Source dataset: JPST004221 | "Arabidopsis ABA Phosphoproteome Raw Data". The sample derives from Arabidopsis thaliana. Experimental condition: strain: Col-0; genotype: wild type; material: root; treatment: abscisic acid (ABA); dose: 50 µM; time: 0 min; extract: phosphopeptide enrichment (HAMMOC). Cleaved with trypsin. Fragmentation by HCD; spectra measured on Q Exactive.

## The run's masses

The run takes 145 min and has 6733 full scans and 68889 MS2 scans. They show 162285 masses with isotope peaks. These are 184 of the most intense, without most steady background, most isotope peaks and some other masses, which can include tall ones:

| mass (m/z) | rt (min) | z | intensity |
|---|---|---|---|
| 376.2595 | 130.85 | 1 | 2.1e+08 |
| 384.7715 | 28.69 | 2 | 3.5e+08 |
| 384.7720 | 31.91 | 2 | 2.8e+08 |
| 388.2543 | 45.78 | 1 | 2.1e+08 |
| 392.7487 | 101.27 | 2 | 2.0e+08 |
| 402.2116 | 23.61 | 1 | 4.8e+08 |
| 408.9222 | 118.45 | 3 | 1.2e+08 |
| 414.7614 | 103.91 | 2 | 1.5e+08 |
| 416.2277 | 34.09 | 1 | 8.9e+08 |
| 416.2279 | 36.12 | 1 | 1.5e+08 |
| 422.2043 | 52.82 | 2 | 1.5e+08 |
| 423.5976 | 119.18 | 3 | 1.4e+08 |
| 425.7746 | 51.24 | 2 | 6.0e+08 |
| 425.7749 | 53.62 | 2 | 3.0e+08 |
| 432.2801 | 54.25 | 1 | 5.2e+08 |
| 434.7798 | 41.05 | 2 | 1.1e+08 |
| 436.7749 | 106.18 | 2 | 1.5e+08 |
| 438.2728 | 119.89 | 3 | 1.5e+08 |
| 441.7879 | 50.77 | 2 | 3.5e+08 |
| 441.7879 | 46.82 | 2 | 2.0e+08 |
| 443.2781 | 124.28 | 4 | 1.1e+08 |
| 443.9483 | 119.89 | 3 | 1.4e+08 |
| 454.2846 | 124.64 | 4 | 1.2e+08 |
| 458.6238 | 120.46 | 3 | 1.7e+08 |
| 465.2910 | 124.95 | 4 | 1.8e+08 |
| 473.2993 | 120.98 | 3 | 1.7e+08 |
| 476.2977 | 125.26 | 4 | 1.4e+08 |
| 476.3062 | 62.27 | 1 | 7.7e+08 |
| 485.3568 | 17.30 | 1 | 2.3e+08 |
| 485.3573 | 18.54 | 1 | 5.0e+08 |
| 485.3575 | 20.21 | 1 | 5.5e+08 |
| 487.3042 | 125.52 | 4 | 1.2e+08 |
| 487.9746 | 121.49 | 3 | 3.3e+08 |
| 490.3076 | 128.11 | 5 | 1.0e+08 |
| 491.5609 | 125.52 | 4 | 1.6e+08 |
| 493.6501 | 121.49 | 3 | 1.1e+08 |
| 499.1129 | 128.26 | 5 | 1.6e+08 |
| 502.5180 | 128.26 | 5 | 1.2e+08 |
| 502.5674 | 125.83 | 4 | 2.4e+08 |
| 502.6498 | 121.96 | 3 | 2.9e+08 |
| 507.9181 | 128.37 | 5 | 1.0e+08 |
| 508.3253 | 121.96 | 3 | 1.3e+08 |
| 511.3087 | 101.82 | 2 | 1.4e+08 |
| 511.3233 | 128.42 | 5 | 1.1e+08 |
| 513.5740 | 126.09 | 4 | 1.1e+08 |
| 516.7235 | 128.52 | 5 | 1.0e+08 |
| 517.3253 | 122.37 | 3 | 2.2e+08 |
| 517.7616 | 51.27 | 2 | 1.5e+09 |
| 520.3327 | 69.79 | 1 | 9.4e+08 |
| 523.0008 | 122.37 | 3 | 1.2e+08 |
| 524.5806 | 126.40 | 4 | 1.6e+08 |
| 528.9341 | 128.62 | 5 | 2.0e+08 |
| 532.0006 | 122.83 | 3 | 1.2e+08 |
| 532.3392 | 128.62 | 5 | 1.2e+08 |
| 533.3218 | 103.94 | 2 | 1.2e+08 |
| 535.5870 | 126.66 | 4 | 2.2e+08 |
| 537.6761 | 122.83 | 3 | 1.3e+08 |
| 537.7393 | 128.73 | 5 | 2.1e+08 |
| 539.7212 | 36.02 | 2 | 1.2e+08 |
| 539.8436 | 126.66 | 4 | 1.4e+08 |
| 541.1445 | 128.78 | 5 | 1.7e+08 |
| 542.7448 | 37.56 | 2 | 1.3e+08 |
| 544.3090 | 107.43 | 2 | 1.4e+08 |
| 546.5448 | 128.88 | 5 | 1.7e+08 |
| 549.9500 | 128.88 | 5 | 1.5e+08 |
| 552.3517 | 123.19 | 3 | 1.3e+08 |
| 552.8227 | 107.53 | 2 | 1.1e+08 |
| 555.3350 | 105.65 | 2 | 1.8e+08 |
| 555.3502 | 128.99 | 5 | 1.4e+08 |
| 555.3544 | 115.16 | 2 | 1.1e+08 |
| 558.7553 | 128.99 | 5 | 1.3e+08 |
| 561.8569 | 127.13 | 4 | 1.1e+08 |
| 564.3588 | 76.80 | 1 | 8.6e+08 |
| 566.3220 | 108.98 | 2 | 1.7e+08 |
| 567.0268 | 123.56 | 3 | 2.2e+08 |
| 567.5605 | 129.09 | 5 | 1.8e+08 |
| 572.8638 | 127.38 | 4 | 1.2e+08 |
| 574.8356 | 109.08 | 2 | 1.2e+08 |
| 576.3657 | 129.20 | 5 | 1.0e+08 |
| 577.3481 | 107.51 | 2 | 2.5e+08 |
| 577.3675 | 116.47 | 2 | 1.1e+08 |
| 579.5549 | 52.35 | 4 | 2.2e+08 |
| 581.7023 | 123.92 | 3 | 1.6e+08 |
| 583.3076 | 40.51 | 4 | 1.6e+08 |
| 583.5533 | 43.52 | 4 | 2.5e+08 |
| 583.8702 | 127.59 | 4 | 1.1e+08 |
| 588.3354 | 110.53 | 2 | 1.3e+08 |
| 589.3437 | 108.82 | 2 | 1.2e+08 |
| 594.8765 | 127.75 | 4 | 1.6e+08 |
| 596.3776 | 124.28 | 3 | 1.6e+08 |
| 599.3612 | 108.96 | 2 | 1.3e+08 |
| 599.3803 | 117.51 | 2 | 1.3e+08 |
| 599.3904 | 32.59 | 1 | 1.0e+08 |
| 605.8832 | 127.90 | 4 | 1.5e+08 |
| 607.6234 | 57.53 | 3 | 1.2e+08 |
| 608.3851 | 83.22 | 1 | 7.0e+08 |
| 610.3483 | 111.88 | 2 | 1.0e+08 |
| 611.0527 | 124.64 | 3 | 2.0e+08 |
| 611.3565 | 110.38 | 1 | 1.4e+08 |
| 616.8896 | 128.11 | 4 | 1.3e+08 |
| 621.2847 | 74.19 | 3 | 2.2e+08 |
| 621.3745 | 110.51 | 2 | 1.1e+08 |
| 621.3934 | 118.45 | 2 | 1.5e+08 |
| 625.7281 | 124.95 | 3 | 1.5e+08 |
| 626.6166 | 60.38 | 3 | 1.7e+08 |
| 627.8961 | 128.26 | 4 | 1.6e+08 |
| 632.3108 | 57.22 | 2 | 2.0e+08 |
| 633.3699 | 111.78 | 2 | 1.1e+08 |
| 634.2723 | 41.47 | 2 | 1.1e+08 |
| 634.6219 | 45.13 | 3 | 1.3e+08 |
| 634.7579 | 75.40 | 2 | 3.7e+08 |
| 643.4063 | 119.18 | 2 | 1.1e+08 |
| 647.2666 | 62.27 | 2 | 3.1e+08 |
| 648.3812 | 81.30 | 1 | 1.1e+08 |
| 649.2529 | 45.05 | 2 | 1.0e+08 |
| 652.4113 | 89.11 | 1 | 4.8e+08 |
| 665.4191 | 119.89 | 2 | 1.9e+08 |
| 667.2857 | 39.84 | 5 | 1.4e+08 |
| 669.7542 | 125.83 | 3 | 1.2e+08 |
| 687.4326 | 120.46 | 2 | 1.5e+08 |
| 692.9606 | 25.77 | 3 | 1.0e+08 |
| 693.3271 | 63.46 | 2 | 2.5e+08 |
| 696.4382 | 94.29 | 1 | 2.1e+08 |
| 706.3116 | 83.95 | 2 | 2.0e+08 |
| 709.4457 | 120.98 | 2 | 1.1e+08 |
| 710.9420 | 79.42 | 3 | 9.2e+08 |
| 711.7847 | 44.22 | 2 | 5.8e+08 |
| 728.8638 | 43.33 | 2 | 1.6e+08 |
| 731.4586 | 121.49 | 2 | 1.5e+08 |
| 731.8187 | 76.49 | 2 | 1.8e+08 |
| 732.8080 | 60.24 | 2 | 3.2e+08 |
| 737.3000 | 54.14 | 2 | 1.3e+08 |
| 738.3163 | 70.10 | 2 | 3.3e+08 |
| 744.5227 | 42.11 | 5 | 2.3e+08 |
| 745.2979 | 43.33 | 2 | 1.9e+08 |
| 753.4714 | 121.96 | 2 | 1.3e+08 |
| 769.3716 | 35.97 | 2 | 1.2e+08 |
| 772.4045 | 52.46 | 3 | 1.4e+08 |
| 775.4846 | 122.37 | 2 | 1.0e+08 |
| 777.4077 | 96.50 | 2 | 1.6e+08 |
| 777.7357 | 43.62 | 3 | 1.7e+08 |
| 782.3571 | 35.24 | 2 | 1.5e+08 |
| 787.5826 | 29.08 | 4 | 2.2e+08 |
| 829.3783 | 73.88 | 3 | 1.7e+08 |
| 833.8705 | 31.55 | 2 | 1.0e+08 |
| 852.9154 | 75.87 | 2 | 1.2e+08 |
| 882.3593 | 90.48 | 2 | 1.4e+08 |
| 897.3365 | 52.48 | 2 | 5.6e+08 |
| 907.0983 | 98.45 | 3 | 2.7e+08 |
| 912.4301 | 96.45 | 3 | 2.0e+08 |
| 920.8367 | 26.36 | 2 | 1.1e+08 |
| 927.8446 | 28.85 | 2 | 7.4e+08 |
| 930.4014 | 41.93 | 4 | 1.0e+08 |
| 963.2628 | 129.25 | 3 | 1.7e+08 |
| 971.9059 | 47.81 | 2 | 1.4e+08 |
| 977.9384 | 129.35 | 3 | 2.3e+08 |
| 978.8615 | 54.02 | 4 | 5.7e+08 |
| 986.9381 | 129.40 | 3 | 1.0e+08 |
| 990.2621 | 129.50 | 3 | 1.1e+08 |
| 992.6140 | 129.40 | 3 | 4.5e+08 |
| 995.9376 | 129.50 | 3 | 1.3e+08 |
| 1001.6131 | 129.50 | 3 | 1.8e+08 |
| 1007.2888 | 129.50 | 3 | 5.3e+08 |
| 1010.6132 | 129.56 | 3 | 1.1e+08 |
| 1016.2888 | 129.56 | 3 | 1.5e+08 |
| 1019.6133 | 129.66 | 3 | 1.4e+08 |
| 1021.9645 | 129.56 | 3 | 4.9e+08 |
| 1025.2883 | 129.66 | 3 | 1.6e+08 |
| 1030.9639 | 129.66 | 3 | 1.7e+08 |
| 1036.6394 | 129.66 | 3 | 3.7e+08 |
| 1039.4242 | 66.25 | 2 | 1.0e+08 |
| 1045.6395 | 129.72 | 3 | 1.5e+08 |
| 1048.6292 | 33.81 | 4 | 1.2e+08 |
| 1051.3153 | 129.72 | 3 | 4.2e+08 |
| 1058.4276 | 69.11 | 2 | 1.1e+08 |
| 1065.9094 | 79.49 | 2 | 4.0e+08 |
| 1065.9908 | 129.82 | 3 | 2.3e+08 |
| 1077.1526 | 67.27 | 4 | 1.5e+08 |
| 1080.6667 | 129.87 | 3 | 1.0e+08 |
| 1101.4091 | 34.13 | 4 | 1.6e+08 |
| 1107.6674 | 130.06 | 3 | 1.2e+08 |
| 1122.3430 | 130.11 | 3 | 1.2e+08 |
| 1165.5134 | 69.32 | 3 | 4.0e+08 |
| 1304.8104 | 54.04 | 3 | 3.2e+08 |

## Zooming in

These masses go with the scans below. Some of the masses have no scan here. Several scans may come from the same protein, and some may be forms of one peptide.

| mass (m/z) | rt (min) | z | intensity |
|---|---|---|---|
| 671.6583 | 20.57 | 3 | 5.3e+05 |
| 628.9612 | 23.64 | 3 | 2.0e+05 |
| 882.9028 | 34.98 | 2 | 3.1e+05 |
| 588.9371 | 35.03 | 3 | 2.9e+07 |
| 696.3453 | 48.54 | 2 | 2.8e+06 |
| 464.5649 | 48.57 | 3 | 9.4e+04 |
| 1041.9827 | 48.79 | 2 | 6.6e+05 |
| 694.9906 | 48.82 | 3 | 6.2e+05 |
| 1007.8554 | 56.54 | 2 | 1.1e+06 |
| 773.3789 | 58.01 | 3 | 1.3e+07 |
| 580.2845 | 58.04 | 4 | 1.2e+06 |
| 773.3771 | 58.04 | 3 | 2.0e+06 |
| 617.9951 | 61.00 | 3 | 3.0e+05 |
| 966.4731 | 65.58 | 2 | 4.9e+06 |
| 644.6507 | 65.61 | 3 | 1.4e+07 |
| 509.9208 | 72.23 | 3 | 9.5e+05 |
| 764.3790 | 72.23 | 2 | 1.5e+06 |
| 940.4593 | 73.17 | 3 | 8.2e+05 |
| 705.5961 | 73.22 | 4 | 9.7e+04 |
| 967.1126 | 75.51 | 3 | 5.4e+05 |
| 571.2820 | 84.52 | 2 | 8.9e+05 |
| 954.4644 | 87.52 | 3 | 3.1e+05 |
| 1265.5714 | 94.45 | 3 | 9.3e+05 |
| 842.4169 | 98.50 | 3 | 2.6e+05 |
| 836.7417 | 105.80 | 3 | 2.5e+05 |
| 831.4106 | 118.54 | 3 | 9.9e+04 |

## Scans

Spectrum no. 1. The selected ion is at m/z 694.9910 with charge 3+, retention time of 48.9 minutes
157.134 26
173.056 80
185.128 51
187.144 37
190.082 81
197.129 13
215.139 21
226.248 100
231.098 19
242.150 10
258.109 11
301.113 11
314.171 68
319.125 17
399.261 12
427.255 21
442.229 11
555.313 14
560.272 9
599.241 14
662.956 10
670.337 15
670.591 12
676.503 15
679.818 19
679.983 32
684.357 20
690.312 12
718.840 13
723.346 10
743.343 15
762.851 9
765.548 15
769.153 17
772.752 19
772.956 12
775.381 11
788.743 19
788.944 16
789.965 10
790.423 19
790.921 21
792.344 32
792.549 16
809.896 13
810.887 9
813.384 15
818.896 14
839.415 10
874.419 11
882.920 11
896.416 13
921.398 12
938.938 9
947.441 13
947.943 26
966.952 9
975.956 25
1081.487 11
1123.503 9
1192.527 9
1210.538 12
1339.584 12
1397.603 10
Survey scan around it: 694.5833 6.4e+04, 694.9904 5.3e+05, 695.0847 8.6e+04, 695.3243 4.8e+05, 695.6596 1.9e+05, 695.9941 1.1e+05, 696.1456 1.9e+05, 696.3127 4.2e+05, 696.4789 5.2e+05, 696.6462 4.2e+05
Putative peptide: IAEIQEETEQQHISQEGN
Posterior probability: 99%
From: Peroxisomal membrane protein PEX14 (PEX14, Q9FXT6)
Peaks accounted for:
  157.134 a2
  173.056 y2-NH3
  185.128 b2
  190.082 y2
  231.098 internal ET
  242.150 internal IQ
  258.109 internal QE
  301.113 y3-H2O
  314.171 b3
  319.125 y3
  399.261 a4
  427.255 b4
  442.229 internal AEIQ
  555.313 b5
  684.357 b6
  718.840 b12++
  775.381 b13++
  809.896 b14-H2O++
  818.896 b14++
  874.419 b15-NH3++
  882.920 b15++
  938.938 b16-NH3++
  947.441 b16++
  947.943 b16++ M+1
  966.952 b17-H2O++
  975.956 b17++

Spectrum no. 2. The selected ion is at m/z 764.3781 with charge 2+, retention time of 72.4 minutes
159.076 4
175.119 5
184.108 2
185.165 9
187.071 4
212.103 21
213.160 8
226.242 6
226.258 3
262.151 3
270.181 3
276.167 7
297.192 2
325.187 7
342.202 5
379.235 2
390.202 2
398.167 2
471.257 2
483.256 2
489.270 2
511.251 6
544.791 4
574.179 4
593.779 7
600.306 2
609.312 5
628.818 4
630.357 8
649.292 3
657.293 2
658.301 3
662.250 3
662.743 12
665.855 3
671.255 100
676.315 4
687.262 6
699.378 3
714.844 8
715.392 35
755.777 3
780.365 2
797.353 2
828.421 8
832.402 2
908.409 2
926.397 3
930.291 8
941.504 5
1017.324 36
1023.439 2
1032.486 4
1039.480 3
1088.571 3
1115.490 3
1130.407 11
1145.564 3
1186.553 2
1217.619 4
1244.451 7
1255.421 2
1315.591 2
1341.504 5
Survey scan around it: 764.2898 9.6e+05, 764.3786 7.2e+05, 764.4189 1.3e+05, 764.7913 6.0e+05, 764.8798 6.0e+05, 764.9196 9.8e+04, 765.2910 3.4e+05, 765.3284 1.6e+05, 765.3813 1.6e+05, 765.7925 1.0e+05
Putative peptide: VLEFLES(+79.97)PKETR
Posterior probability: 99%
From: DEK domain-containing chromatin-associated protein 2 (DEK2, Q84JB7)
Peaks accounted for:
  175.119 y1
  185.165 a2
  213.160 b2
  276.167 y2
  342.202 b3
  390.202 internal LEF
  471.257 b4-H2O
  489.270 b4
  544.791 y9-H3PO4++
  593.779 y9++
  609.312 y10-H3PO4++
  630.357 y5
  649.292 y10-H2O++
  658.301 y10++
  665.855 y11-H3PO4++
  699.378 y6-H3PO4
  714.844 y11++
  715.392 p-H3PO4++
  797.353 y6
  828.421 y7-H3PO4
  926.397 y7
  941.504 y8-H3PO4
  1039.480 y8
  1088.571 y9-H3PO4
  1186.553 y9
  1217.619 y10-H3PO4
  1315.591 y10

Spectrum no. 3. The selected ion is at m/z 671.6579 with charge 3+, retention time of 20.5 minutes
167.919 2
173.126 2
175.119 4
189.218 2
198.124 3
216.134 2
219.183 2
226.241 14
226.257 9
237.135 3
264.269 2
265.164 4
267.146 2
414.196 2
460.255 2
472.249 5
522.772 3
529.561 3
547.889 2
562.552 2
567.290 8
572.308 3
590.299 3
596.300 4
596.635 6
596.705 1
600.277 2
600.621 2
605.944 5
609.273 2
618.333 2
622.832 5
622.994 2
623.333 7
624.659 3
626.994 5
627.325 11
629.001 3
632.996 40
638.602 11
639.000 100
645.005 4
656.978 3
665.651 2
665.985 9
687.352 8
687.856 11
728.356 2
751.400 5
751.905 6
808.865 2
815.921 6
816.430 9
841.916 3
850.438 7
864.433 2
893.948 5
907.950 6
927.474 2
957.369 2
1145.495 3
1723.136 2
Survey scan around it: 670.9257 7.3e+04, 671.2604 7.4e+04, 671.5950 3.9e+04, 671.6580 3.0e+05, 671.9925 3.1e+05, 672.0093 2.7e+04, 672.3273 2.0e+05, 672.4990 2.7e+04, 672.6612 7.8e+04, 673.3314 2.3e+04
Putative peptide: KSS(+79.97)EKETVTPTSERPTR
Posterior probability: 98%
From: DEK domain-containing chromatin-associated protein 2 (DEK2, Q84JB7)
Peaks accounted for:
  175.119 y1
  198.124 b2-H2O
  216.134 b2
  265.164 y4++
  414.196 b4-H3PO4
  472.249 y8++
  522.772 y9++
  572.308 y10++
  622.832 y11++
  623.333 y11++ M+1
  639.000 p-H3PO4+++
  665.651 p-H2O+++
  665.985 p-NH3+++
  687.352 y12++
  687.856 y12++ M+1
  751.400 y13++
  751.905 y13++ M+1
  815.921 y14++
  816.430 y14++ M+1
  850.438 y15-H3PO4++
  893.948 y16-H3PO4++

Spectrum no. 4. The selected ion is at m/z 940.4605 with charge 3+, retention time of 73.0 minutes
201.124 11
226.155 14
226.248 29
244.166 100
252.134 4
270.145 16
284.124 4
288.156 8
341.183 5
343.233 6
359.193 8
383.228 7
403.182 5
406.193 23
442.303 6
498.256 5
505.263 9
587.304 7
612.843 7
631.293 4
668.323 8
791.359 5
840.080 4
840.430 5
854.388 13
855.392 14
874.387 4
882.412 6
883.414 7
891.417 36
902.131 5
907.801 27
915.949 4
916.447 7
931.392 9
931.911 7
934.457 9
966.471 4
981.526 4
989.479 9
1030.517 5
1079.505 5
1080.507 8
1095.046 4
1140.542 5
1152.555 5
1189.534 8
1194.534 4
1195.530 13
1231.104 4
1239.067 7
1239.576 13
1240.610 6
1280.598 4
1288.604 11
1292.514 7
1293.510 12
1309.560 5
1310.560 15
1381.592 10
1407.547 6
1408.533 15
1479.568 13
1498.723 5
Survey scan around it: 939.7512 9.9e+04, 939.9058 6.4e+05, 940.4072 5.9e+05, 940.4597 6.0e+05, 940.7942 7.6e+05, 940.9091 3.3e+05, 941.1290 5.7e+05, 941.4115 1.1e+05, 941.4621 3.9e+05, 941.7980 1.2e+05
Putative peptide: ATETLDEKTPEVNS(+79.97)PAKEEIDVVPK
Posterior probability: 90%
From: DEK domain-containing chromatin-associated protein 2 (DEK2, Q84JB7)
Peaks accounted for:
  226.155 y2-H2O
  244.166 y2
  284.124 b3-H2O
  341.183 internal EKT-H2O
  343.233 y3
  359.193 internal EKT
  403.182 b4
  442.303 y4
  498.256 b5-H2O
  612.843 y11++
  631.293 b6
  840.080 y22+++
  907.801 p-H3PO4+++
  915.949 y16++
  916.447 y16++ M+1
  934.457 p-H2O+++
  966.471 y17++
  981.526 y18-H3PO4++
  989.479 b9
  1030.517 y18++
  1095.046 y19++
  1140.542 b21-H3PO4++
  1152.555 y20++
  1189.534 b21++
  1239.067 b22++
  1239.576 b22++ M+1
  1288.604 b23++

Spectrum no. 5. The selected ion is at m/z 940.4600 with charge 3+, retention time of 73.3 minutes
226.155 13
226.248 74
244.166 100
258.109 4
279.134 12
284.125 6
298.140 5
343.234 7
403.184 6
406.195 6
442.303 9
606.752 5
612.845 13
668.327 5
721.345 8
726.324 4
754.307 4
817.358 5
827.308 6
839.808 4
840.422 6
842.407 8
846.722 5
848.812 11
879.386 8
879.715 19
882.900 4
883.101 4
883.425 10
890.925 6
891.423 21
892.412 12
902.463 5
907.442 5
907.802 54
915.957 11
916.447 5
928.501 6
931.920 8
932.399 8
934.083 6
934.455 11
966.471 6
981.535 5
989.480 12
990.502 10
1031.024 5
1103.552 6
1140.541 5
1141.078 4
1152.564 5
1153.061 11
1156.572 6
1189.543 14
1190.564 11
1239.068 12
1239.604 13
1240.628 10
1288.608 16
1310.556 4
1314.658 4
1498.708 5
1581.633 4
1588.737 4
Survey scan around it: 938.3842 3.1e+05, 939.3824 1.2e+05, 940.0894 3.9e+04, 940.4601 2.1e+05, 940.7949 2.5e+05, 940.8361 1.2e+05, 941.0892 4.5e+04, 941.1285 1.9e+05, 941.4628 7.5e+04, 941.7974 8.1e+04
The same precursor as scan 4 and at about the same time. Shared peaks include scan 4's b23++, y2, y3, y4, y11++, y16++, y17++ and y20++.
Putative peptide: ATETLDEKTPEVNS(+79.97)PAKEEIDVVPK
Posterior probability: 90%
From: DEK domain-containing chromatin-associated protein 2 (DEK2, Q84JB7)
Peaks accounted for:
  226.155 y2-H2O
  244.166 y2
  284.125 b3-H2O
  343.234 y3
  403.184 b4
  442.303 y4
  612.845 y11++
  883.101 y23+++
  907.442 y16-NH3++
  907.802 p-H3PO4+++
  915.957 y16++
  928.501 y8
  934.455 p-H2O+++
  966.471 y17++
  981.535 y18-H3PO4++
  989.480 b9
  1103.552 y20-H3PO4++
  1140.541 b21-H3PO4++
  1152.564 y20++
  1153.061 y20++ M+1
  1189.543 b21++
  1239.068 b22++
  1239.604 b23-H3PO4++
  1288.608 b23++
  1314.658 b12

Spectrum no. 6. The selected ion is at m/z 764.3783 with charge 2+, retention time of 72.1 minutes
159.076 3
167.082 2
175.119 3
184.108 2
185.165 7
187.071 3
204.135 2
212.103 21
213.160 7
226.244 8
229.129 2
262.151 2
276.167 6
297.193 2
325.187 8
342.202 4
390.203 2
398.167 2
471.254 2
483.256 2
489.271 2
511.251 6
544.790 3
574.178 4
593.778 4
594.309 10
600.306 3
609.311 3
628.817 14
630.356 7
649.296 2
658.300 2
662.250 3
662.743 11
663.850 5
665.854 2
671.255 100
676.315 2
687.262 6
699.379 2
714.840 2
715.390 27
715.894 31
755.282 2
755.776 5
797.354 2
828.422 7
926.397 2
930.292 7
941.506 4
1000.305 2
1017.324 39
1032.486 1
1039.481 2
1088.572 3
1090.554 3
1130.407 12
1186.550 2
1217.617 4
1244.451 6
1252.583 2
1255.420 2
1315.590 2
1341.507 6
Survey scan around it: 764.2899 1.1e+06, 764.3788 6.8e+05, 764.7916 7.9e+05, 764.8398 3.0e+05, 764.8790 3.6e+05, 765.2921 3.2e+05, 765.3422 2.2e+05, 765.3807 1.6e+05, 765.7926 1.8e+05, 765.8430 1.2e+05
Same precursor as scan 2 and at about the same time. Recurring here: scan 2's y6, y7, y8, y9, y9++, y10, y10++ and y11++.
Putative peptide: VLEFLES(+79.97)PKETR
Posterior probability: 99%
From: DEK domain-containing chromatin-associated protein 2 (DEK2, Q84JB7)
Peaks accounted for:
  175.119 y1
  185.165 a2
  213.160 b2
  276.167 y2
  342.202 b3
  390.203 internal LEF
  489.271 b4
  544.790 y9-H3PO4++
  593.778 y9++
  609.311 y10-H3PO4++
  630.356 y5
  649.296 y10-H2O++
  658.300 y10++
  665.854 y11-H3PO4++
  699.379 y6-H3PO4
  714.840 y11++
  715.390 p-H3PO4++
  715.894 p-H3PO4++ M+1
  797.354 y6
  828.422 y7-H3PO4
  926.397 y7
  941.506 y8-H3PO4
  1039.481 y8
  1088.572 y9-H3PO4
  1186.550 y9
  1217.617 y10-H3PO4
  1252.583 b10
  1315.590 y10

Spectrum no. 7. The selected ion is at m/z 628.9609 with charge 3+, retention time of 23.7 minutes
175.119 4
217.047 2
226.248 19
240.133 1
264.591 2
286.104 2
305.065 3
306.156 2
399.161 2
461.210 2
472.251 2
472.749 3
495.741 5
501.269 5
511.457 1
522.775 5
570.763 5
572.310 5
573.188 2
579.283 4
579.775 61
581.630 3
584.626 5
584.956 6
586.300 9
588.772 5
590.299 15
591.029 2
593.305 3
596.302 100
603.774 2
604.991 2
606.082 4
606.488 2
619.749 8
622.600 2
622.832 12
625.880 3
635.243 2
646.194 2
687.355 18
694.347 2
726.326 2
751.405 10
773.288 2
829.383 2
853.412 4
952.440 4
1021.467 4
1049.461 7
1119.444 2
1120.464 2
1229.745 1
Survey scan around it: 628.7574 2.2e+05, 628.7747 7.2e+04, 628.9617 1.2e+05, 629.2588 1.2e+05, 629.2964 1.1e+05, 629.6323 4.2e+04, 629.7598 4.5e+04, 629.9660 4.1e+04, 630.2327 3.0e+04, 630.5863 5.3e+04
Relative to scan 3, the neutral mass is about 128.09 Da lighter. The peaks in common include scan 3's y1, y8++, y9++, y10++, y11++, y12++ and y13++.
Putative peptide: S(+79.97)SEKETVTPTSERPTR
Posterior probability: 60%
Competing matches: SS(+79.97)EKETVTPTSERPTR, 30%
These differ only in where the modification sits.
From: DEK domain-containing chromatin-associated protein 2 (DEK2, Q84JB7)
Peaks accounted for, assuming the first:
  175.119 y1
  286.104 b3-H3PO4
  472.251 y8++
  472.749 y8++ M+1
  501.269 y13+++
  522.775 y9++
  572.310 y10++
  596.302 p-H3PO4+++
  622.832 y11++
  687.355 y12++
  751.405 y13++

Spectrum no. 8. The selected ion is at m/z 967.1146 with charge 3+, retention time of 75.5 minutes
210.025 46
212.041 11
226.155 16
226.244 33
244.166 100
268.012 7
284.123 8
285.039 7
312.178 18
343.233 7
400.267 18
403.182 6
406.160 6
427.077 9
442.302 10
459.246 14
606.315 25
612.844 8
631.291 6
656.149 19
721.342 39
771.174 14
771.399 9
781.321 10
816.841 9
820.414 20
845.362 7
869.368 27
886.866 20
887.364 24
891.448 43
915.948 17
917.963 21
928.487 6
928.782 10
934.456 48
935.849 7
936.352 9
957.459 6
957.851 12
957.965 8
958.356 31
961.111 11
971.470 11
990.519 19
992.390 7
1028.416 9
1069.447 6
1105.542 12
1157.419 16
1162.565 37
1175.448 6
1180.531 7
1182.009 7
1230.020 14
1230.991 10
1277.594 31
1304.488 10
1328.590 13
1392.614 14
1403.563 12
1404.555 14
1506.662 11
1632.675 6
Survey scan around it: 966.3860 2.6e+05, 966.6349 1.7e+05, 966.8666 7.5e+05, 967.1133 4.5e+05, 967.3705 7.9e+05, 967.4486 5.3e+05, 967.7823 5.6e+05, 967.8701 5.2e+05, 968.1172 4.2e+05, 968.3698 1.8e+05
Compared with scan 4, the neutral mass is about 79.96 Da heavier. The peaks in common include that scan's b4, b6, y2, y3, y4, y11++ and y16++. Shifted by that mass, divided by the ion's charge: scan 4's b9 to 1069.447, b23++ to 1328.590.
Putative peptide: ATETLDEKT(+79.97)PEVNS(+79.97)PAKEEIDVVPK
Posterior probability: 90%
From: DEK domain-containing chromatin-associated protein 2 (DEK2, Q84JB7)
Peaks accounted for:
  226.155 y2-H2O
  244.166 y2
  284.123 b3-H2O
  343.233 y3
  403.182 b4
  442.302 y4
  612.844 y11++
  631.291 b6
  886.866 b15++
  887.364 b15++ M+1
  915.948 y16++
  928.487 y8
  934.456 p-H3PO4+++
  957.459 y17-H3PO4++
  957.965 y17-H3PO4++ M+1
  961.111 p-H2O+++
  971.470 b9-H3PO4
  1069.447 b9
  1180.531 b21-H3PO4++
  1328.590 b23++

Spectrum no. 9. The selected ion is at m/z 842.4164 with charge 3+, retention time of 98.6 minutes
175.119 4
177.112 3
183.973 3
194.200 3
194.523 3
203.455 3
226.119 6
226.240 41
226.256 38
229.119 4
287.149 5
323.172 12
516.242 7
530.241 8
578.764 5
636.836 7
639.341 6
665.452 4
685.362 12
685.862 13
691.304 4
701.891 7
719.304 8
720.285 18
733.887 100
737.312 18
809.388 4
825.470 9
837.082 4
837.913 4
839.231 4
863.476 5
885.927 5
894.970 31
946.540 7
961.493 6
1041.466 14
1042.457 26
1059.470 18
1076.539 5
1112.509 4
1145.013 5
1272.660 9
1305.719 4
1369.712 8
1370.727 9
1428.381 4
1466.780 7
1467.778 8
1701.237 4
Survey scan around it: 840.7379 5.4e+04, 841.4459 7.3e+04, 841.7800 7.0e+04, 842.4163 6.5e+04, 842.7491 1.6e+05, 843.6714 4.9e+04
Putative peptide: QRS(+79.97)WVPPQPPPVAM(+15.99)AEAVEAIR
Posterior probability: 90%
From: Peroxisomal membrane protein PEX14 (PEX14, Q9FXT6)
Peaks accounted for:
  175.119 y1
  226.119 internal PQ
  229.119 internal VE
  323.172 internal PPQ
  530.241 b8++
  578.764 b9++
  636.836 y12++
  639.341 b5-H3PO4
  685.362 y13++
  685.862 y13++ M+1
  701.891 y14-CH4SO++
  719.304 b5-H2O
  720.285 b5-NH3
  733.887 y14++
  737.312 b5
  894.970 y17++
  961.493 b8-H3PO4
  1041.466 b8-H2O
  1042.457 b8-NH3
  1059.470 b8
  1076.539 y10
  1112.509 y20-NH3++
  1272.660 y12
  1305.719 y13-CH4SO
  1369.712 y13
  1370.727 y13 M+1
  1466.780 y14
  1467.778 y14 M+1

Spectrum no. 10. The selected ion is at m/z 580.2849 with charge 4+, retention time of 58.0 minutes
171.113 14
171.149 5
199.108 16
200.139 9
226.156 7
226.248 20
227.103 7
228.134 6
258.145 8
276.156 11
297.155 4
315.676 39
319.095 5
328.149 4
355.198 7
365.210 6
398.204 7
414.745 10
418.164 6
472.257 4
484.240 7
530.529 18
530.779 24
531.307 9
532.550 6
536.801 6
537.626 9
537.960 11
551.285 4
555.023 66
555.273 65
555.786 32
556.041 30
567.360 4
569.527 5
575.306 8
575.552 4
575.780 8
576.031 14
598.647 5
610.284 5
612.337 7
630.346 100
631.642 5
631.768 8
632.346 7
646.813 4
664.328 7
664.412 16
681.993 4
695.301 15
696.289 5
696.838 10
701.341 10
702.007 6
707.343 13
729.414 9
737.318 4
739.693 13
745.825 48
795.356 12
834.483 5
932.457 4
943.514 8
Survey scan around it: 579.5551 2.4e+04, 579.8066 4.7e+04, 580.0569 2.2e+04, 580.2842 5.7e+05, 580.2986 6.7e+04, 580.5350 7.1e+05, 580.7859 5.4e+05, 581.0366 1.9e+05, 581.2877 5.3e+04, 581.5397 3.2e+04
Putative peptide: TPEVNS(+79.97)PAKEEIDVVPKEEK
Posterior probability: 99%
From: DEK domain-containing chromatin-associated protein 2 (DEK2, Q84JB7)
Peaks accounted for:
  171.113 a2
  199.108 b2
  200.139 internal AK
  226.156 internal PK
  227.103 internal PE
  258.145 y2-H2O
  276.156 y2
  315.676 y5++
  328.149 b3
  355.198 internal PKE
  365.210 y6++
  414.745 y7++
  472.257 y8++
  484.240 internal PKEE
  537.626 y14+++
  537.960 y14+++ M+1
  555.023 y19++++
  555.273 internal PAKEE
  555.786 p-H3PO4++++
  556.041 p-H3PO4++++ M+1
  575.780 p-H2O++++
  576.031 p-NH3++++
  610.284 b6-H3PO4
  612.337 y5-H2O
  630.346 y5
  631.768 b11++
  664.328 y17+++
  696.838 b13-H3PO4++
  707.343 y18+++
  729.414 y6
  739.693 y19+++
  745.825 b13++
  795.356 b14++
  943.514 y8

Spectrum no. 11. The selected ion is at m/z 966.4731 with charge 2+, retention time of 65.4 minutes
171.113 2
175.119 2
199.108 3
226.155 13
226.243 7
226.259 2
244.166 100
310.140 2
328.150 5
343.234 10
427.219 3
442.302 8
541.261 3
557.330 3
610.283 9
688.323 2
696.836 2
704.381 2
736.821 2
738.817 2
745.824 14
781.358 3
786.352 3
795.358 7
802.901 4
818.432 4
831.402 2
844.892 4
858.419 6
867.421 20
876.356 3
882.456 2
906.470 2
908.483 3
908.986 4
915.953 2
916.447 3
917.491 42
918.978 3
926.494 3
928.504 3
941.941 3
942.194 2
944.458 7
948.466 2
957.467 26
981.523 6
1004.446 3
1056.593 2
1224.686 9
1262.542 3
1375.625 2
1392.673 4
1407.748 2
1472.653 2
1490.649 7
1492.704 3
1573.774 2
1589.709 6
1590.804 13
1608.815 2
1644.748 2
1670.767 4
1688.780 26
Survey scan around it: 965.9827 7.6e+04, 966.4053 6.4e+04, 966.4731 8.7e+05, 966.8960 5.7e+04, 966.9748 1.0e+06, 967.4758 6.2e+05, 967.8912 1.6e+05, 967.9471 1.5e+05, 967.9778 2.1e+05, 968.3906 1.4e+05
Relative to scan 10, this peptide measures about 386.18 Da lighter. Shared peaks include that scan's b2, b3, b13++ and b14++. Shifted by that mass: scan 10's y5 to 244.166 (y2 here), y6 to 343.234 (y3 here), y8 to 557.330 (y5 here).
Putative peptide: TPEVNS(+79.97)PAKEEIDVVPK
Posterior probability: 99%
From: DEK domain-containing chromatin-associated protein 2 (DEK2, Q84JB7)
Peaks accounted for:
  171.113 a2
  199.108 b2
  226.155 y2-H2O
  244.166 y2
  310.140 b3-H2O
  328.150 b3
  343.234 y3
  427.219 b4
  442.302 y4
  541.261 b5
  557.330 y5
  610.283 b6-H3PO4
  696.836 b13-H3PO4++
  704.381 y13-H3PO4++
  736.821 b13-H2O++
  745.824 b13++
  786.352 b14-H2O++
  795.358 b14++
  802.901 y14++
  818.432 y15-H3PO4++
  844.892 b15++
  858.419 y15-H2O++
  867.421 y15++
  876.356 b8
  906.470 b9-H3PO4
  915.953 y16++
  916.447 y16++ M+1
  917.491 p-H3PO4++
  928.504 y8
  957.467 p-H2O++
  1004.446 b9
  1056.593 y9
  1224.686 y11
  1262.542 b11
  1375.625 b12
  1392.673 b13-H3PO4
  1407.748 y13-H3PO4
  1490.649 b13
  1589.709 b14
  1590.804 b15-H3PO4
  1670.767 b15-H2O
  1688.780 b15

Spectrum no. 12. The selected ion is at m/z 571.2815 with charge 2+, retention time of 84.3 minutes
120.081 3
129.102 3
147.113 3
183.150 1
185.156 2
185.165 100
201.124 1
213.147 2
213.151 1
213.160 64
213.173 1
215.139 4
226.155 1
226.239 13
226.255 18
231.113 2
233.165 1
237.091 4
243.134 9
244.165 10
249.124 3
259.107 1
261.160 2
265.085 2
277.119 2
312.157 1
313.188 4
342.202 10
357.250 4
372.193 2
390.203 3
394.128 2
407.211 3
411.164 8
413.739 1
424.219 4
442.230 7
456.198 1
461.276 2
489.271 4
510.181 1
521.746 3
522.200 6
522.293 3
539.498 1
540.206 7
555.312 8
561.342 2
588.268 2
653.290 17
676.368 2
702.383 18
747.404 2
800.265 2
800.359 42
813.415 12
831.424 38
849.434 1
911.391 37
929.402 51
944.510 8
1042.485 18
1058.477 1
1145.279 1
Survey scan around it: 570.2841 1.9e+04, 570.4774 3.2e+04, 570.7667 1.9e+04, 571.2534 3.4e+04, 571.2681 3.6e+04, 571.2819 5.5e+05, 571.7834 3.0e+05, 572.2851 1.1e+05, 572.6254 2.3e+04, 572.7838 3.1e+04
Against scan 2, this peptide measures about 386.19 Da lighter. Recurring here: that scan's b2, b3 and b4. Shifted by that mass: that scan's y5 to 244.165 (y2 here), y6 to 411.164 (y3 here), y7 to 540.206 (y4 here), y8 to 653.290 (y5 here), y9 to 800.359 (y6 here).
Putative peptide: VLEFLES(+79.97)PK
Posterior probability: 99%
From: DEK domain-containing chromatin-associated protein 2 (DEK2, Q84JB7)
Peaks accounted for:
  120.081 imm F
  129.102 y1-H2O
  147.113 y1
  185.165 a2
  213.160 b2
  215.139 internal LE-CO
  226.155 y2-H2O
  233.165 internal FL-CO
  243.134 internal LE
  244.165 y2
  249.124 internal EF-CO
  259.107 internal EF-H2O
  261.160 internal FL
  277.119 internal EF
  313.188 y3-H3PO4
  342.202 b3
  372.193 internal LEF-H2O
  390.203 internal LEF
  411.164 y3
  442.230 y4-H3PO4
  456.198 y7-H2O++
  461.276 a4
  489.271 b4
  521.746 y8++
  522.200 y4-H2O
  522.293 p-H3PO4++
  540.206 y4
  555.312 y5-H3PO4
  653.290 y5
  702.383 y6-H3PO4
  800.359 y6
  831.424 y7-H3PO4
  911.391 y7-H2O
  929.402 y7
  944.510 y8-H3PO4
  1042.485 y8

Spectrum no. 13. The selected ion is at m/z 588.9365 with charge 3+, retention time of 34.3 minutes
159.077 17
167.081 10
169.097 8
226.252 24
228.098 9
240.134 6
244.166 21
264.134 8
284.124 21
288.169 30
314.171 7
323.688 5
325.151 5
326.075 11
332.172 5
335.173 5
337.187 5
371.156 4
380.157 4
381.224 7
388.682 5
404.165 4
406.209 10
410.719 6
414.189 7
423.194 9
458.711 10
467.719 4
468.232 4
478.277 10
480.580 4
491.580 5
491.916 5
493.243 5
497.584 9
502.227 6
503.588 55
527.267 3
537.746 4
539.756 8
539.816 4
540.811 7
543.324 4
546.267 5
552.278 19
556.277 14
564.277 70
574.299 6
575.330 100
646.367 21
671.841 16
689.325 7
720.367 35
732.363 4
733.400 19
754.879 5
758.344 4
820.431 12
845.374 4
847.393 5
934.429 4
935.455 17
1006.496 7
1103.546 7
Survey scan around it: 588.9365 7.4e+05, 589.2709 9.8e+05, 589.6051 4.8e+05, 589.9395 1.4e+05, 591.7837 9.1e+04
Putative peptide: SAS(+79.97)PPAAPADSSAPPHPK
Posterior probability: 98%
From: Peroxisomal membrane protein PEX14 (PEX14, Q9FXT6)
Peaks accounted for:
  159.077 b2
  169.097 internal PA
  228.098 b3-H3PO4
  240.134 internal PAA
  244.166 y2
  284.124 internal PAD
  288.169 y5++
  323.688 y6++
  325.151 b4-H3PO4
  326.075 b3
  332.172 internal PPH
  337.187 internal PPAA
  371.156 internal PADS
  381.224 y3
  410.719 y8++
  468.232 y9++
  478.277 y4
  480.580 y15+++
  493.243 b6-H3PO4
  552.278 y11++
  556.277 p-H3PO4+++
  564.277 b7-H3PO4
  575.330 y5
  646.367 y6
  671.841 y14++
  720.367 y15++
  732.363 b9-H3PO4
  733.400 y7
  754.879 y16-H3PO4++
  820.431 y8
  847.393 b10-H3PO4
  934.429 b11-H3PO4
  935.455 y9
  1006.496 y10
  1103.546 y11

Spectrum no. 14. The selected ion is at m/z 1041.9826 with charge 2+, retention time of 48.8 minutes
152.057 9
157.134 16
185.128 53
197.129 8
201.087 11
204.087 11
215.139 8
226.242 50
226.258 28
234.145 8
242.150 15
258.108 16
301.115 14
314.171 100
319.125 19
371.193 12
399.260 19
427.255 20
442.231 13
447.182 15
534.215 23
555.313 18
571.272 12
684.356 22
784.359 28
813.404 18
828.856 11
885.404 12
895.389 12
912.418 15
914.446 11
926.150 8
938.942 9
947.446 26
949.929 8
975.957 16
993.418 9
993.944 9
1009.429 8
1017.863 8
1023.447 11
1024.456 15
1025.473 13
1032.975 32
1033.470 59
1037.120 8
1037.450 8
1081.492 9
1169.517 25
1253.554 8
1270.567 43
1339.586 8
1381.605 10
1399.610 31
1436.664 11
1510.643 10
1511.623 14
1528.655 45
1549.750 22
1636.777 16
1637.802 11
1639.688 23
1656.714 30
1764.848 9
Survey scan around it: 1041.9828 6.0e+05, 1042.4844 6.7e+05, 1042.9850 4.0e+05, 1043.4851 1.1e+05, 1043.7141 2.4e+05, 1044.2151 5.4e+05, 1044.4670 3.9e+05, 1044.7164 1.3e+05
The same neutral mass as scan 1, at another charge and at about the same time. Shared peaks include scan 1's b2, b3, b4, b5, b6, b16++, b17++ and y3.
Putative peptide: IAEIQEETEQQHISQEGN
Posterior probability: 99%
From: Peroxisomal membrane protein PEX14 (PEX14, Q9FXT6)
Peaks accounted for:
  157.134 a2
  185.128 b2
  201.087 internal AE
  242.150 internal IQ
  258.108 internal QE
  301.115 y3-H2O
  314.171 b3
  319.125 y3
  371.193 internal EIQ
  399.260 a4
  427.255 b4
  442.231 internal AEIQ
  447.182 y4
  534.215 y5
  555.313 b5
  684.356 b6
  784.359 y7
  813.404 b7
  828.856 y14++
  885.404 y15++
  895.389 y8-NH3
  912.418 y8
  914.446 b8
  947.446 b16++
  949.929 y16++
  975.957 b17++
  1023.447 y9-NH3
  1025.473 b9-H2O
  1032.975 p-H2O++
  1033.470 p-NH3++
  1169.517 y10
  1270.567 y11
  1381.605 y12-H2O
  1399.610 y12
  1436.664 b12
  1510.643 y13-H2O
  1511.623 y13-NH3
  1528.655 y13
  1549.750 b13
  1636.777 b14
  1639.688 y14-NH3
  1656.714 y14
  1764.848 b15

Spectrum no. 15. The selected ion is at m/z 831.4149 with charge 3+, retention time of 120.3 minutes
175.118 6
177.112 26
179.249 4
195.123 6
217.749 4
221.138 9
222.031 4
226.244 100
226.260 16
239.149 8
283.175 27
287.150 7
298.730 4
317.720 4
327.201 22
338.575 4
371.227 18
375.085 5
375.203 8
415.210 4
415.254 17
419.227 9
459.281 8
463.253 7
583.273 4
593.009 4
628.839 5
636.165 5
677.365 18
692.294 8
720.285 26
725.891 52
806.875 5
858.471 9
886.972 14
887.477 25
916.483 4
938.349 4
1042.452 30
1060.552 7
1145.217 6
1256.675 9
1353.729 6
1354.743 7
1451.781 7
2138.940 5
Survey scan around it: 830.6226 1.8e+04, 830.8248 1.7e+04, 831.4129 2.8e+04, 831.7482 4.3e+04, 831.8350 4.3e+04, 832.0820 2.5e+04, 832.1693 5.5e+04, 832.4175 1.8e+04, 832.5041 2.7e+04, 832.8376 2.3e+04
Putative peptide: (-17.03)-QRS(+79.97)WVPPQPPPVAMAEAVEAIR
Posterior probability: 90%
From: Peroxisomal membrane protein PEX14 (PEX14, Q9FXT6)
Peaks accounted for:
  175.118 y1
  628.839 y12++
  677.365 y13++
  692.294 a5
  720.285 b5
  725.891 y14++
  858.471 y8
  886.972 y17++
  887.477 y17++ M+1
  1042.452 b8
  1060.552 y10
  1256.675 y12
  1353.729 y13
  1354.743 y13 M+1

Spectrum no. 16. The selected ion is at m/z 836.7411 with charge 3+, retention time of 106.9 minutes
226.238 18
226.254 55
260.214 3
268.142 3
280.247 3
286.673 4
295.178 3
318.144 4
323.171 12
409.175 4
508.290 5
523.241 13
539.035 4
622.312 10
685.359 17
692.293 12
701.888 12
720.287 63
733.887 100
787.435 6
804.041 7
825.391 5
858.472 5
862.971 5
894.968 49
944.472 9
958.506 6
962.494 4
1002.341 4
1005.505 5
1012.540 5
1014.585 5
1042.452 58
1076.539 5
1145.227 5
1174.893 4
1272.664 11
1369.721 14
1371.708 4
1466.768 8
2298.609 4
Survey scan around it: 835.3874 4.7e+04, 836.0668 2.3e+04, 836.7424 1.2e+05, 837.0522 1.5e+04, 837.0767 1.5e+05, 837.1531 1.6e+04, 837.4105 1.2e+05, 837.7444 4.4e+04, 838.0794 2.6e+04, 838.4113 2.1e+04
Against scan 15, the neutral mass is about 15.98 Da heavier. Recurring here: scan 15's b5, b8 and y8. Shifted by that mass, divided by the ion's charge: that scan's y10 to 1076.539, y12 to 1272.664, y13 to 1369.721, y13++ to 685.359, y14++ to 733.887.
Putative peptide: (-17.03)-QRS(+79.97)WVPPQPPPVAM(+15.99)AEAVEAIR
Posterior probability: 99%
From: Peroxisomal membrane protein PEX14 (PEX14, Q9FXT6)
Peaks accounted for:
  268.142 b2
  323.171 internal PPQ
  409.175 b6++
  523.241 b4-H3PO4
  622.312 b5-H3PO4
  685.359 y13++
  692.293 a5
  701.888 y14-CH4SO++
  720.287 b5
  733.887 y14++
  787.435 y7
  858.472 y8
  862.971 y17-CH4SO++
  894.968 y17++
  944.472 b8-H3PO4
  1005.505 y9
  1012.540 y10-CH4SO
  1042.452 b8
  1076.539 y10
  1272.664 y12
  1369.721 y13
  1466.768 y14

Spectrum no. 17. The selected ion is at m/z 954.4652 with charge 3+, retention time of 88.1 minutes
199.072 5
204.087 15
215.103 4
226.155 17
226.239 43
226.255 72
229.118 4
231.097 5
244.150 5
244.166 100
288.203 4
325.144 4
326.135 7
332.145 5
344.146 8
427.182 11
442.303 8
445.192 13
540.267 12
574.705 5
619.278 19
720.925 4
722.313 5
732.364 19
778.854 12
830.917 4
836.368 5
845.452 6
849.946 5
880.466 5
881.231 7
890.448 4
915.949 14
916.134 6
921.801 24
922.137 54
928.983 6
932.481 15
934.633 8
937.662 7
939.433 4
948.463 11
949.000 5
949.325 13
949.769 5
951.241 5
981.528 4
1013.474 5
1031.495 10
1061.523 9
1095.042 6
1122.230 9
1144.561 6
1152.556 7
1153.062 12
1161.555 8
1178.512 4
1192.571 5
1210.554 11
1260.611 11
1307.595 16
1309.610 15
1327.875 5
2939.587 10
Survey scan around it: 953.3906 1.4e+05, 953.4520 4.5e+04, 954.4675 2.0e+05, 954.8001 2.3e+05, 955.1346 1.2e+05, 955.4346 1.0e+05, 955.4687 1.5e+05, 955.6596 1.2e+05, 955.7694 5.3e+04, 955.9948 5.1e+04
Compared with scan 8, this peptide measures about 37.95 Da lighter. The peaks in common include that scan's y2, y4 and y16++. Shifted by that mass, divided by the ion's charge: that scan's b9 to 1031.495, b23++ to 1309.610.
Putative peptide: (+42.01)-ATETLDEKTPEVNS(+79.97)PAKEEIDVVPK
Posterior probability: 90%
From: DEK domain-containing chromatin-associated protein 2 (DEK2, Q84JB7)
Peaks accounted for:
  215.103 b2
  226.155 y2-H2O
  244.166 y2
  326.135 b3-H2O
  332.145 internal TET
  344.146 b3
  427.182 b4-H2O
  442.303 y4
  445.192 b4
  540.267 b5-H2O
  915.949 y16++
  921.801 p-H3PO4+++
  922.137 p-H3PO4+++ M+1
  948.463 p-H2O+++
  981.528 y18-H3PO4++
  1013.474 b9-H2O
  1031.495 b9
  1095.042 y19++
  1152.556 y20++
  1153.062 y20++ M+1
  1161.555 b21-H3PO4++
  1309.610 b23++
Probably co-isolated: VAMTHPM(+15.99)AVTNC(+57.02)NIDMESLISDQNR (3+, m/z 955.10): y5 619.278, y6 732.364, y7 845.452, y8 932.481, y9 1061.523, y10 1192.571, y11 1307.595

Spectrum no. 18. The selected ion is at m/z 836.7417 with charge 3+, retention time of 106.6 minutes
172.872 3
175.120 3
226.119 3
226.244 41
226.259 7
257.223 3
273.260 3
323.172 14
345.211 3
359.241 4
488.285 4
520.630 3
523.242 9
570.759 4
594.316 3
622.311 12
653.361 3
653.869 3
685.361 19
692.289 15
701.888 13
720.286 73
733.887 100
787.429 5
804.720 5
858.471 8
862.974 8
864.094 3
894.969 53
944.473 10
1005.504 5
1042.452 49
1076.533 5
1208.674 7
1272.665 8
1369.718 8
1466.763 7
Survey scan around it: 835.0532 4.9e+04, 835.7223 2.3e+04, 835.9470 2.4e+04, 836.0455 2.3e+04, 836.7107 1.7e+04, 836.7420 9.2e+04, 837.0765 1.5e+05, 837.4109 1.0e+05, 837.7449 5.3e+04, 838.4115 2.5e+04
The same precursor as scan 16 and at about the same time. Shared peaks include scan 16's y9, y10, y12, y13, y13++, y14, y14++ and y17++.
Putative peptide: (-17.03)-QRS(+79.97)WVPPQPPPVAM(+15.99)AEAVEAIR
Posterior probability: 99%
From: Peroxisomal membrane protein PEX14 (PEX14, Q9FXT6)
Peaks accounted for:
  175.120 y1
  226.119 internal PQ
  323.172 internal PPQ
  359.241 y3
  488.285 y4
  523.242 b4-H3PO4
  622.311 b5-H3PO4
  653.361 y13-CH4SO++
  653.869 y13-CH4SO++ M+1
  685.361 y13++
  692.289 a5
  701.888 y14-CH4SO++
  720.286 b5
  733.887 y14++
  787.429 y7
  858.471 y8
  862.974 y17-CH4SO++
  894.969 y17++
  944.473 b8-H3PO4
  1005.504 y9
  1042.452 b8
  1076.533 y10
  1272.665 y12
  1369.718 y13
  1466.763 y14

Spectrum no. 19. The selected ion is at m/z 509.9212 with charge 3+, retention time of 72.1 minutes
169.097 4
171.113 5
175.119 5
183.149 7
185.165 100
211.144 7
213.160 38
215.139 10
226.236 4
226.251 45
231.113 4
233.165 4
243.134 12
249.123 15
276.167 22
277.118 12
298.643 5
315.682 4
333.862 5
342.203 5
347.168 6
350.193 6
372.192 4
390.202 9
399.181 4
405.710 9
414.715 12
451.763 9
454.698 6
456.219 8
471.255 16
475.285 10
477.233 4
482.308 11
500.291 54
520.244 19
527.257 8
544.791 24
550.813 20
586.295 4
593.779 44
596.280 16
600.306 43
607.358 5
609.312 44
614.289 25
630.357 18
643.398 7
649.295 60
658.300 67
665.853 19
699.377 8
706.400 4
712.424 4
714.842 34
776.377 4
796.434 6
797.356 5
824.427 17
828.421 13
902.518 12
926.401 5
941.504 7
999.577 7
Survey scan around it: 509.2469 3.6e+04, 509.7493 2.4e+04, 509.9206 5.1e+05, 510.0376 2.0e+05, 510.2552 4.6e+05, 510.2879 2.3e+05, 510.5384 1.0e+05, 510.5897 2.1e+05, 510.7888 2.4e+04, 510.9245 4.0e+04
Same neutral mass as scan 2, at another charge and at about the same time. Shared peaks include scan 2's y1, y2, y5, y6, y7, y9++, y10++ and y11++.
Putative peptide: VLEFLES(+79.97)PKETR
Posterior probability: 99%
From: DEK domain-containing chromatin-associated protein 2 (DEK2, Q84JB7)
Peaks accounted for:
  175.119 y1
  185.165 a2
  213.160 b2
  215.139 internal LE-CO
  243.134 internal LE
  249.123 internal EF-CO
  276.167 y2
  277.118 internal EF
  315.682 y5++
  342.203 b3
  350.193 y6-H3PO4++
  372.192 internal LEF-H2O
  390.202 internal LEF
  399.181 y6++
  414.715 y7-H3PO4++
  454.698 y7-H2O++
  471.255 b4-H2O
  520.244 y8++
  544.791 y9-H3PO4++
  593.779 y9++
  609.312 y10-H3PO4++
  630.357 y5
  649.295 y10-H2O++
  658.300 y10++
  665.853 y11-H3PO4++
  699.377 y6-H3PO4
  714.842 y11++
  797.356 y6
  828.421 y7-H3PO4
  926.401 y7
  941.504 y8-H3PO4

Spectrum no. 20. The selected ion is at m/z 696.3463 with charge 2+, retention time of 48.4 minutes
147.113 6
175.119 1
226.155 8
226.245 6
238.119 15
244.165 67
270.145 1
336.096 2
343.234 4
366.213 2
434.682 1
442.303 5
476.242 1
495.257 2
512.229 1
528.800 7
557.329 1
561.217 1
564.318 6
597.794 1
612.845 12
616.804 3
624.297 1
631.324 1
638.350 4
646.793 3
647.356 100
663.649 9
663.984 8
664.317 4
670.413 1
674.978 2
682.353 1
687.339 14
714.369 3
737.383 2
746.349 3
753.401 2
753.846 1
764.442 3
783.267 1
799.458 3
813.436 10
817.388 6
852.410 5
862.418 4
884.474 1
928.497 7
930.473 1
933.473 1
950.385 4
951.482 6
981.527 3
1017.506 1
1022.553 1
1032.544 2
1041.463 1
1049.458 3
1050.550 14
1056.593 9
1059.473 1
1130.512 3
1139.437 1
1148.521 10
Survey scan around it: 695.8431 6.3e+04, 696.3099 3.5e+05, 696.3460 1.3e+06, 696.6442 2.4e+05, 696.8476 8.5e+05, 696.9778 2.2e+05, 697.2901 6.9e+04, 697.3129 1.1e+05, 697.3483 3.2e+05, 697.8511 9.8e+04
Compared with scan 11, the neutral mass is about 540.25 Da lighter. The peaks in common include scan 11's y2, y3, y4, y5, y8 and y9. Shifted by that mass: scan 11's b8 to 336.096 (b3 here), b13 to 950.385 (b8 here), b14 to 1049.458 (b9 here), b15 to 1148.521 (b10 here).
Putative peptide: S(+79.97)PAKEEIDVVPK
Posterior probability: 99%
From: DEK domain-containing chromatin-associated protein 2 (DEK2, Q84JB7)
Peaks accounted for:
  147.113 y1
  226.155 y2-H2O
  238.119 b3-H3PO4
  244.165 y2
  336.096 b3
  343.234 y3
  366.213 b4-H3PO4
  442.303 y4
  476.242 b9-H3PO4++
  495.257 b5-H3PO4
  528.800 y9++
  557.329 y5
  564.318 y10++
  612.845 y11++
  624.297 b6-H3PO4
  647.356 p-H3PO4++
  670.413 y6
  687.339 p-H2O++
  737.383 b7-H3PO4
  799.458 y7
  852.410 b8-H3PO4
  928.497 y8
  950.385 b8
  951.482 b9-H3PO4
  1049.458 b9
  1050.550 b10-H3PO4
  1056.593 y9
  1130.512 b10-H2O
  1148.521 b10

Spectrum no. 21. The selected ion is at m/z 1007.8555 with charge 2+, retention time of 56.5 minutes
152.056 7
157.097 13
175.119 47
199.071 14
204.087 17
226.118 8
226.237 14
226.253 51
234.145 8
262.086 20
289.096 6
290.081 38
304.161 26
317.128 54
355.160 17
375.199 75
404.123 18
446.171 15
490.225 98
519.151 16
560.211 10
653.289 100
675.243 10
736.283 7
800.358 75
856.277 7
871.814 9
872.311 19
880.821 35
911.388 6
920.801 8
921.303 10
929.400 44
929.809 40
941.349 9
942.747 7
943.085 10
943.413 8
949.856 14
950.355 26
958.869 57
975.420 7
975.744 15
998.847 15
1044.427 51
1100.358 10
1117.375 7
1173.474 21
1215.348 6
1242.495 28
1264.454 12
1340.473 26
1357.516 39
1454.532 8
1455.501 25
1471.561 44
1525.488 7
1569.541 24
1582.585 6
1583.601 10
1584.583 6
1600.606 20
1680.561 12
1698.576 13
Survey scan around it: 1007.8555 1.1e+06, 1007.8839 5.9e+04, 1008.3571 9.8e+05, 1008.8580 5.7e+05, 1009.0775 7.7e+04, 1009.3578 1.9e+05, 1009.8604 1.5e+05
Putative peptide: GVC(+57.02)ENDS(+79.97)EDEFYDAER
Posterior probability: 99%
From: Ypt/Rab-GAP domain of gyp1p superfamily protein (At2g39280, F4IUX9)
Peaks accounted for:
  157.097 b2
  175.119 y1
  262.086 internal C(+57.02)E-CO
  290.081 internal C(+57.02)E
  304.161 y2
  317.128 b3
  375.199 y3
  404.123 internal C(+57.02)EN
  446.171 b4
  490.225 y4
  519.151 internal C(+57.02)END
  560.211 b5
  653.289 y5
  675.243 b6
  736.283 y12-H3PO4++
  800.358 y6
  880.821 y14-H3PO4++
  911.388 y7-H2O
  920.801 y14-H2O++
  921.303 y14-NH3++
  929.400 y7
  929.809 y14++
  958.869 p-H3PO4++
  998.847 p-H2O++
  1044.427 y8
  1117.375 b10-H3PO4
  1173.474 y9
  1215.348 b10
  1242.495 y10-H3PO4
  1264.454 b11-H3PO4
  1340.473 y10
  1357.516 y11-H3PO4
  1455.501 y11
  1471.561 y12-H3PO4
  1525.488 b12
  1569.541 y12
  1600.606 y13-H3PO4
  1680.561 y13-H2O
  1698.576 y13

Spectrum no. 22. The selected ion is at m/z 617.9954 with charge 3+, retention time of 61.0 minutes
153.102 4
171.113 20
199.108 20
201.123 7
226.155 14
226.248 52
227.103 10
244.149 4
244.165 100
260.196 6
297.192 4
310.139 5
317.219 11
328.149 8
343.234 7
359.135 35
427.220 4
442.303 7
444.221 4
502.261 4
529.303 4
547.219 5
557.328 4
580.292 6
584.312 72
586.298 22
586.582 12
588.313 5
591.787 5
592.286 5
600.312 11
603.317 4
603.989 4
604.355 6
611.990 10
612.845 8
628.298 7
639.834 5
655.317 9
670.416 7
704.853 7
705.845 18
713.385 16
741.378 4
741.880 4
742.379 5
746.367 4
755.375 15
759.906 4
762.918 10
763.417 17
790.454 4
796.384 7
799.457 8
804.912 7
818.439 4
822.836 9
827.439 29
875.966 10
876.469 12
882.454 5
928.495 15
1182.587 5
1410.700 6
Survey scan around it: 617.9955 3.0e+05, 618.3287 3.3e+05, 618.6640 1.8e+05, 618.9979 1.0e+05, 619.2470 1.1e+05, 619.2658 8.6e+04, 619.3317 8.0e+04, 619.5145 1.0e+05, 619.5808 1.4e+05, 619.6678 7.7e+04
Against scan 11, this peptide measures about 79.97 Da lighter. Shared peaks include scan 11's b2, b3, b4, y2, y3, y4, y5 and y8. Moved by the same mass, divided by the ion's charge: that scan's b8 to 796.384, b13++ to 705.845, b14++ to 755.375, b15++ to 804.912, y14++ to 762.918.
Putative peptide: TPEVNSPAKEEIDVVPK
Posterior probability: 99%
From: DEK domain-containing chromatin-associated protein 2 (DEK2, Q84JB7)
Peaks accounted for:
  171.113 a2
  199.108 b2
  226.155 y2-H2O
  227.103 internal PE
  244.165 y2
  297.192 internal PAK
  310.139 b3-H2O
  328.149 b3
  343.234 y3
  427.220 b4
  442.303 y4
  557.328 y5
  584.312 y16+++
  591.787 b11++
  592.286 b11++ M+1
  611.990 p-H2O+++
  612.845 y11++
  628.298 b6
  670.416 y6
  705.845 b13++
  713.385 y13++
  746.367 b14-H2O++
  755.375 b14++
  762.918 y14++
  763.417 y14++ M+1
  796.384 b8
  799.457 y7
  804.912 b15++
  818.439 y15-H2O++
  827.439 y15++
  875.966 y16++
  876.469 y16++ M+1
  928.495 y8

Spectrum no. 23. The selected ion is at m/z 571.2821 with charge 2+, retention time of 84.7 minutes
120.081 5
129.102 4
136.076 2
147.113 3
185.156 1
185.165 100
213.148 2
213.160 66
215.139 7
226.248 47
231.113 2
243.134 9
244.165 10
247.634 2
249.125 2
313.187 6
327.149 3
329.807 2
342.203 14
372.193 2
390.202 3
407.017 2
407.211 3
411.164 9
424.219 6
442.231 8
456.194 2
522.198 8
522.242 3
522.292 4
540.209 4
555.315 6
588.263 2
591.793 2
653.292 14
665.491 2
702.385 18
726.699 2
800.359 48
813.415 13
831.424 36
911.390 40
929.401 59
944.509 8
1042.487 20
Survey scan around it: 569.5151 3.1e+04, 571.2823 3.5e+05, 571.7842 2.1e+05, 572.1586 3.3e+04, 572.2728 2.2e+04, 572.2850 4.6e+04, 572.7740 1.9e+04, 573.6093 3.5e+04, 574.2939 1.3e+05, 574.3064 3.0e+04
The same precursor as scan 12 and at about the same time. The peaks in common include scan 12's y1, y2, y3, y4, y5, y6, y7 and y8.
Putative peptide: VLEFLES(+79.97)PK
Posterior probability: 99%
From: DEK domain-containing chromatin-associated protein 2 (DEK2, Q84JB7)
Peaks accounted for:
  120.081 imm F
  129.102 y1-H2O
  147.113 y1
  185.165 a2
  213.160 b2
  215.139 internal LE-CO
  243.134 internal LE
  244.165 y2
  313.187 y3-H3PO4
  327.149 y5++
  342.203 b3
  372.193 internal LEF-H2O
  390.202 internal LEF
  411.164 y3
  442.231 y4-H3PO4
  522.198 y4-H2O
  522.292 p-H3PO4++
  540.209 y4
  555.315 y5-H3PO4
  653.292 y5
  702.385 y6-H3PO4
  800.359 y6
  831.424 y7-H3PO4
  911.390 y7-H2O
  929.401 y7
  944.509 y8-H3PO4
  1042.487 y8

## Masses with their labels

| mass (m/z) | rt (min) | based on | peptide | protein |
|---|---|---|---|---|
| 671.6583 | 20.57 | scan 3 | KSS(+79.97)EKETVTPTSERPTR | DEK2 |
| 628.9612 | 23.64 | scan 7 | S(+79.97)SEKETVTPTSERPTR (site uncertain) | DEK2 |
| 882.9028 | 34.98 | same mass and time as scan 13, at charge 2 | SAS(+79.97)PPAAPADSSAPPHPK | PEX14 |
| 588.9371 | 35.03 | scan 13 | SAS(+79.97)PPAAPADSSAPPHPK | PEX14 |
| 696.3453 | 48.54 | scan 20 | S(+79.97)PAKEEIDVVPK | DEK2 |
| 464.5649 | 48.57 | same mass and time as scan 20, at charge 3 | S(+79.97)PAKEEIDVVPK | DEK2 |
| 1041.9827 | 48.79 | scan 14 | IAEIQEETEQQHISQEGN | PEX14 |
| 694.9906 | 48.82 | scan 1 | IAEIQEETEQQHISQEGN | PEX14 |
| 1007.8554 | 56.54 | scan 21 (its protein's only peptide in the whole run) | GVC(+57.02)ENDS(+79.97)EDEFYDAER | Ypt/Rab-GAP domain of gyp1p superfamily protein (F4IUX9) (rests on one peptide) |
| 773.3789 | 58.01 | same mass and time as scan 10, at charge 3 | TPEVNS(+79.97)PAKEEIDVVPKEEK | DEK2 |
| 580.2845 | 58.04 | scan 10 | TPEVNS(+79.97)PAKEEIDVVPKEEK | DEK2 |
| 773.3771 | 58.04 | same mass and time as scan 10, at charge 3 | TPEVNS(+79.97)PAKEEIDVVPKEEK | DEK2 |
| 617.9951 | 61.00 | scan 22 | TPEVNSPAKEEIDVVPK | DEK2 |
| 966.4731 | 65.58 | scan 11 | TPEVNS(+79.97)PAKEEIDVVPK | DEK2 |
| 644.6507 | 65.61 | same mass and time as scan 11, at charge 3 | TPEVNS(+79.97)PAKEEIDVVPK | DEK2 |
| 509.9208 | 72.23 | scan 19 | VLEFLES(+79.97)PKETR | DEK2 |
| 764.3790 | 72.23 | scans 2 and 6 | VLEFLES(+79.97)PKETR | DEK2 |
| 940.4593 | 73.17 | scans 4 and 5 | ATETLDEKTPEVNS(+79.97)PAKEEIDVVPK | DEK2 |
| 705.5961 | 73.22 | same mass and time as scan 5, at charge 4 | ATETLDEKTPEVNS(+79.97)PAKEEIDVVPK | DEK2 |
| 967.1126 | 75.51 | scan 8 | ATETLDEKT(+79.97)PEVNS(+79.97)PAKEEIDVVPK | DEK2 |
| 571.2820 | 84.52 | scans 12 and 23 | VLEFLES(+79.97)PK | DEK2 |
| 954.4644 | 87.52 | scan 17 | (+42.01)-ATETLDEKTPEVNS(+79.97)PAKEEIDVVPK | DEK2 |
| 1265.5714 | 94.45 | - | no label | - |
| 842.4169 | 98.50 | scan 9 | QRS(+79.97)WVPPQPPPVAM(+15.99)AEAVEAIR | PEX14 |
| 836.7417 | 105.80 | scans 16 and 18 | (-17.03)-QRS(+79.97)WVPPQPPPVAM(+15.99)AEAVEAIR | PEX14 |
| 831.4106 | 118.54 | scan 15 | (-17.03)-QRS(+79.97)WVPPQPPPVAMAEAVEAIR | PEX14 |

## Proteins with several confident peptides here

- Scans 1, 9, 13, 14, 15, 16 and 18: 3 peptides of Peroxisomal membrane protein PEX14 (PEX14, Q9FXT6). These scans cover residues 310-327, 425-446 and 490-507 of its 507 residues.
- Scans 2, 3, 4, 5, 6, 7, 8, 10, 11, 12, 17, 19, 20, 22 and 23: 8 peptides of DEK domain-containing chromatin-associated protein 2 (DEK2, Q84JB7). These scans cover residues 2-29, 87-103 and 232-243 of its 530 residues.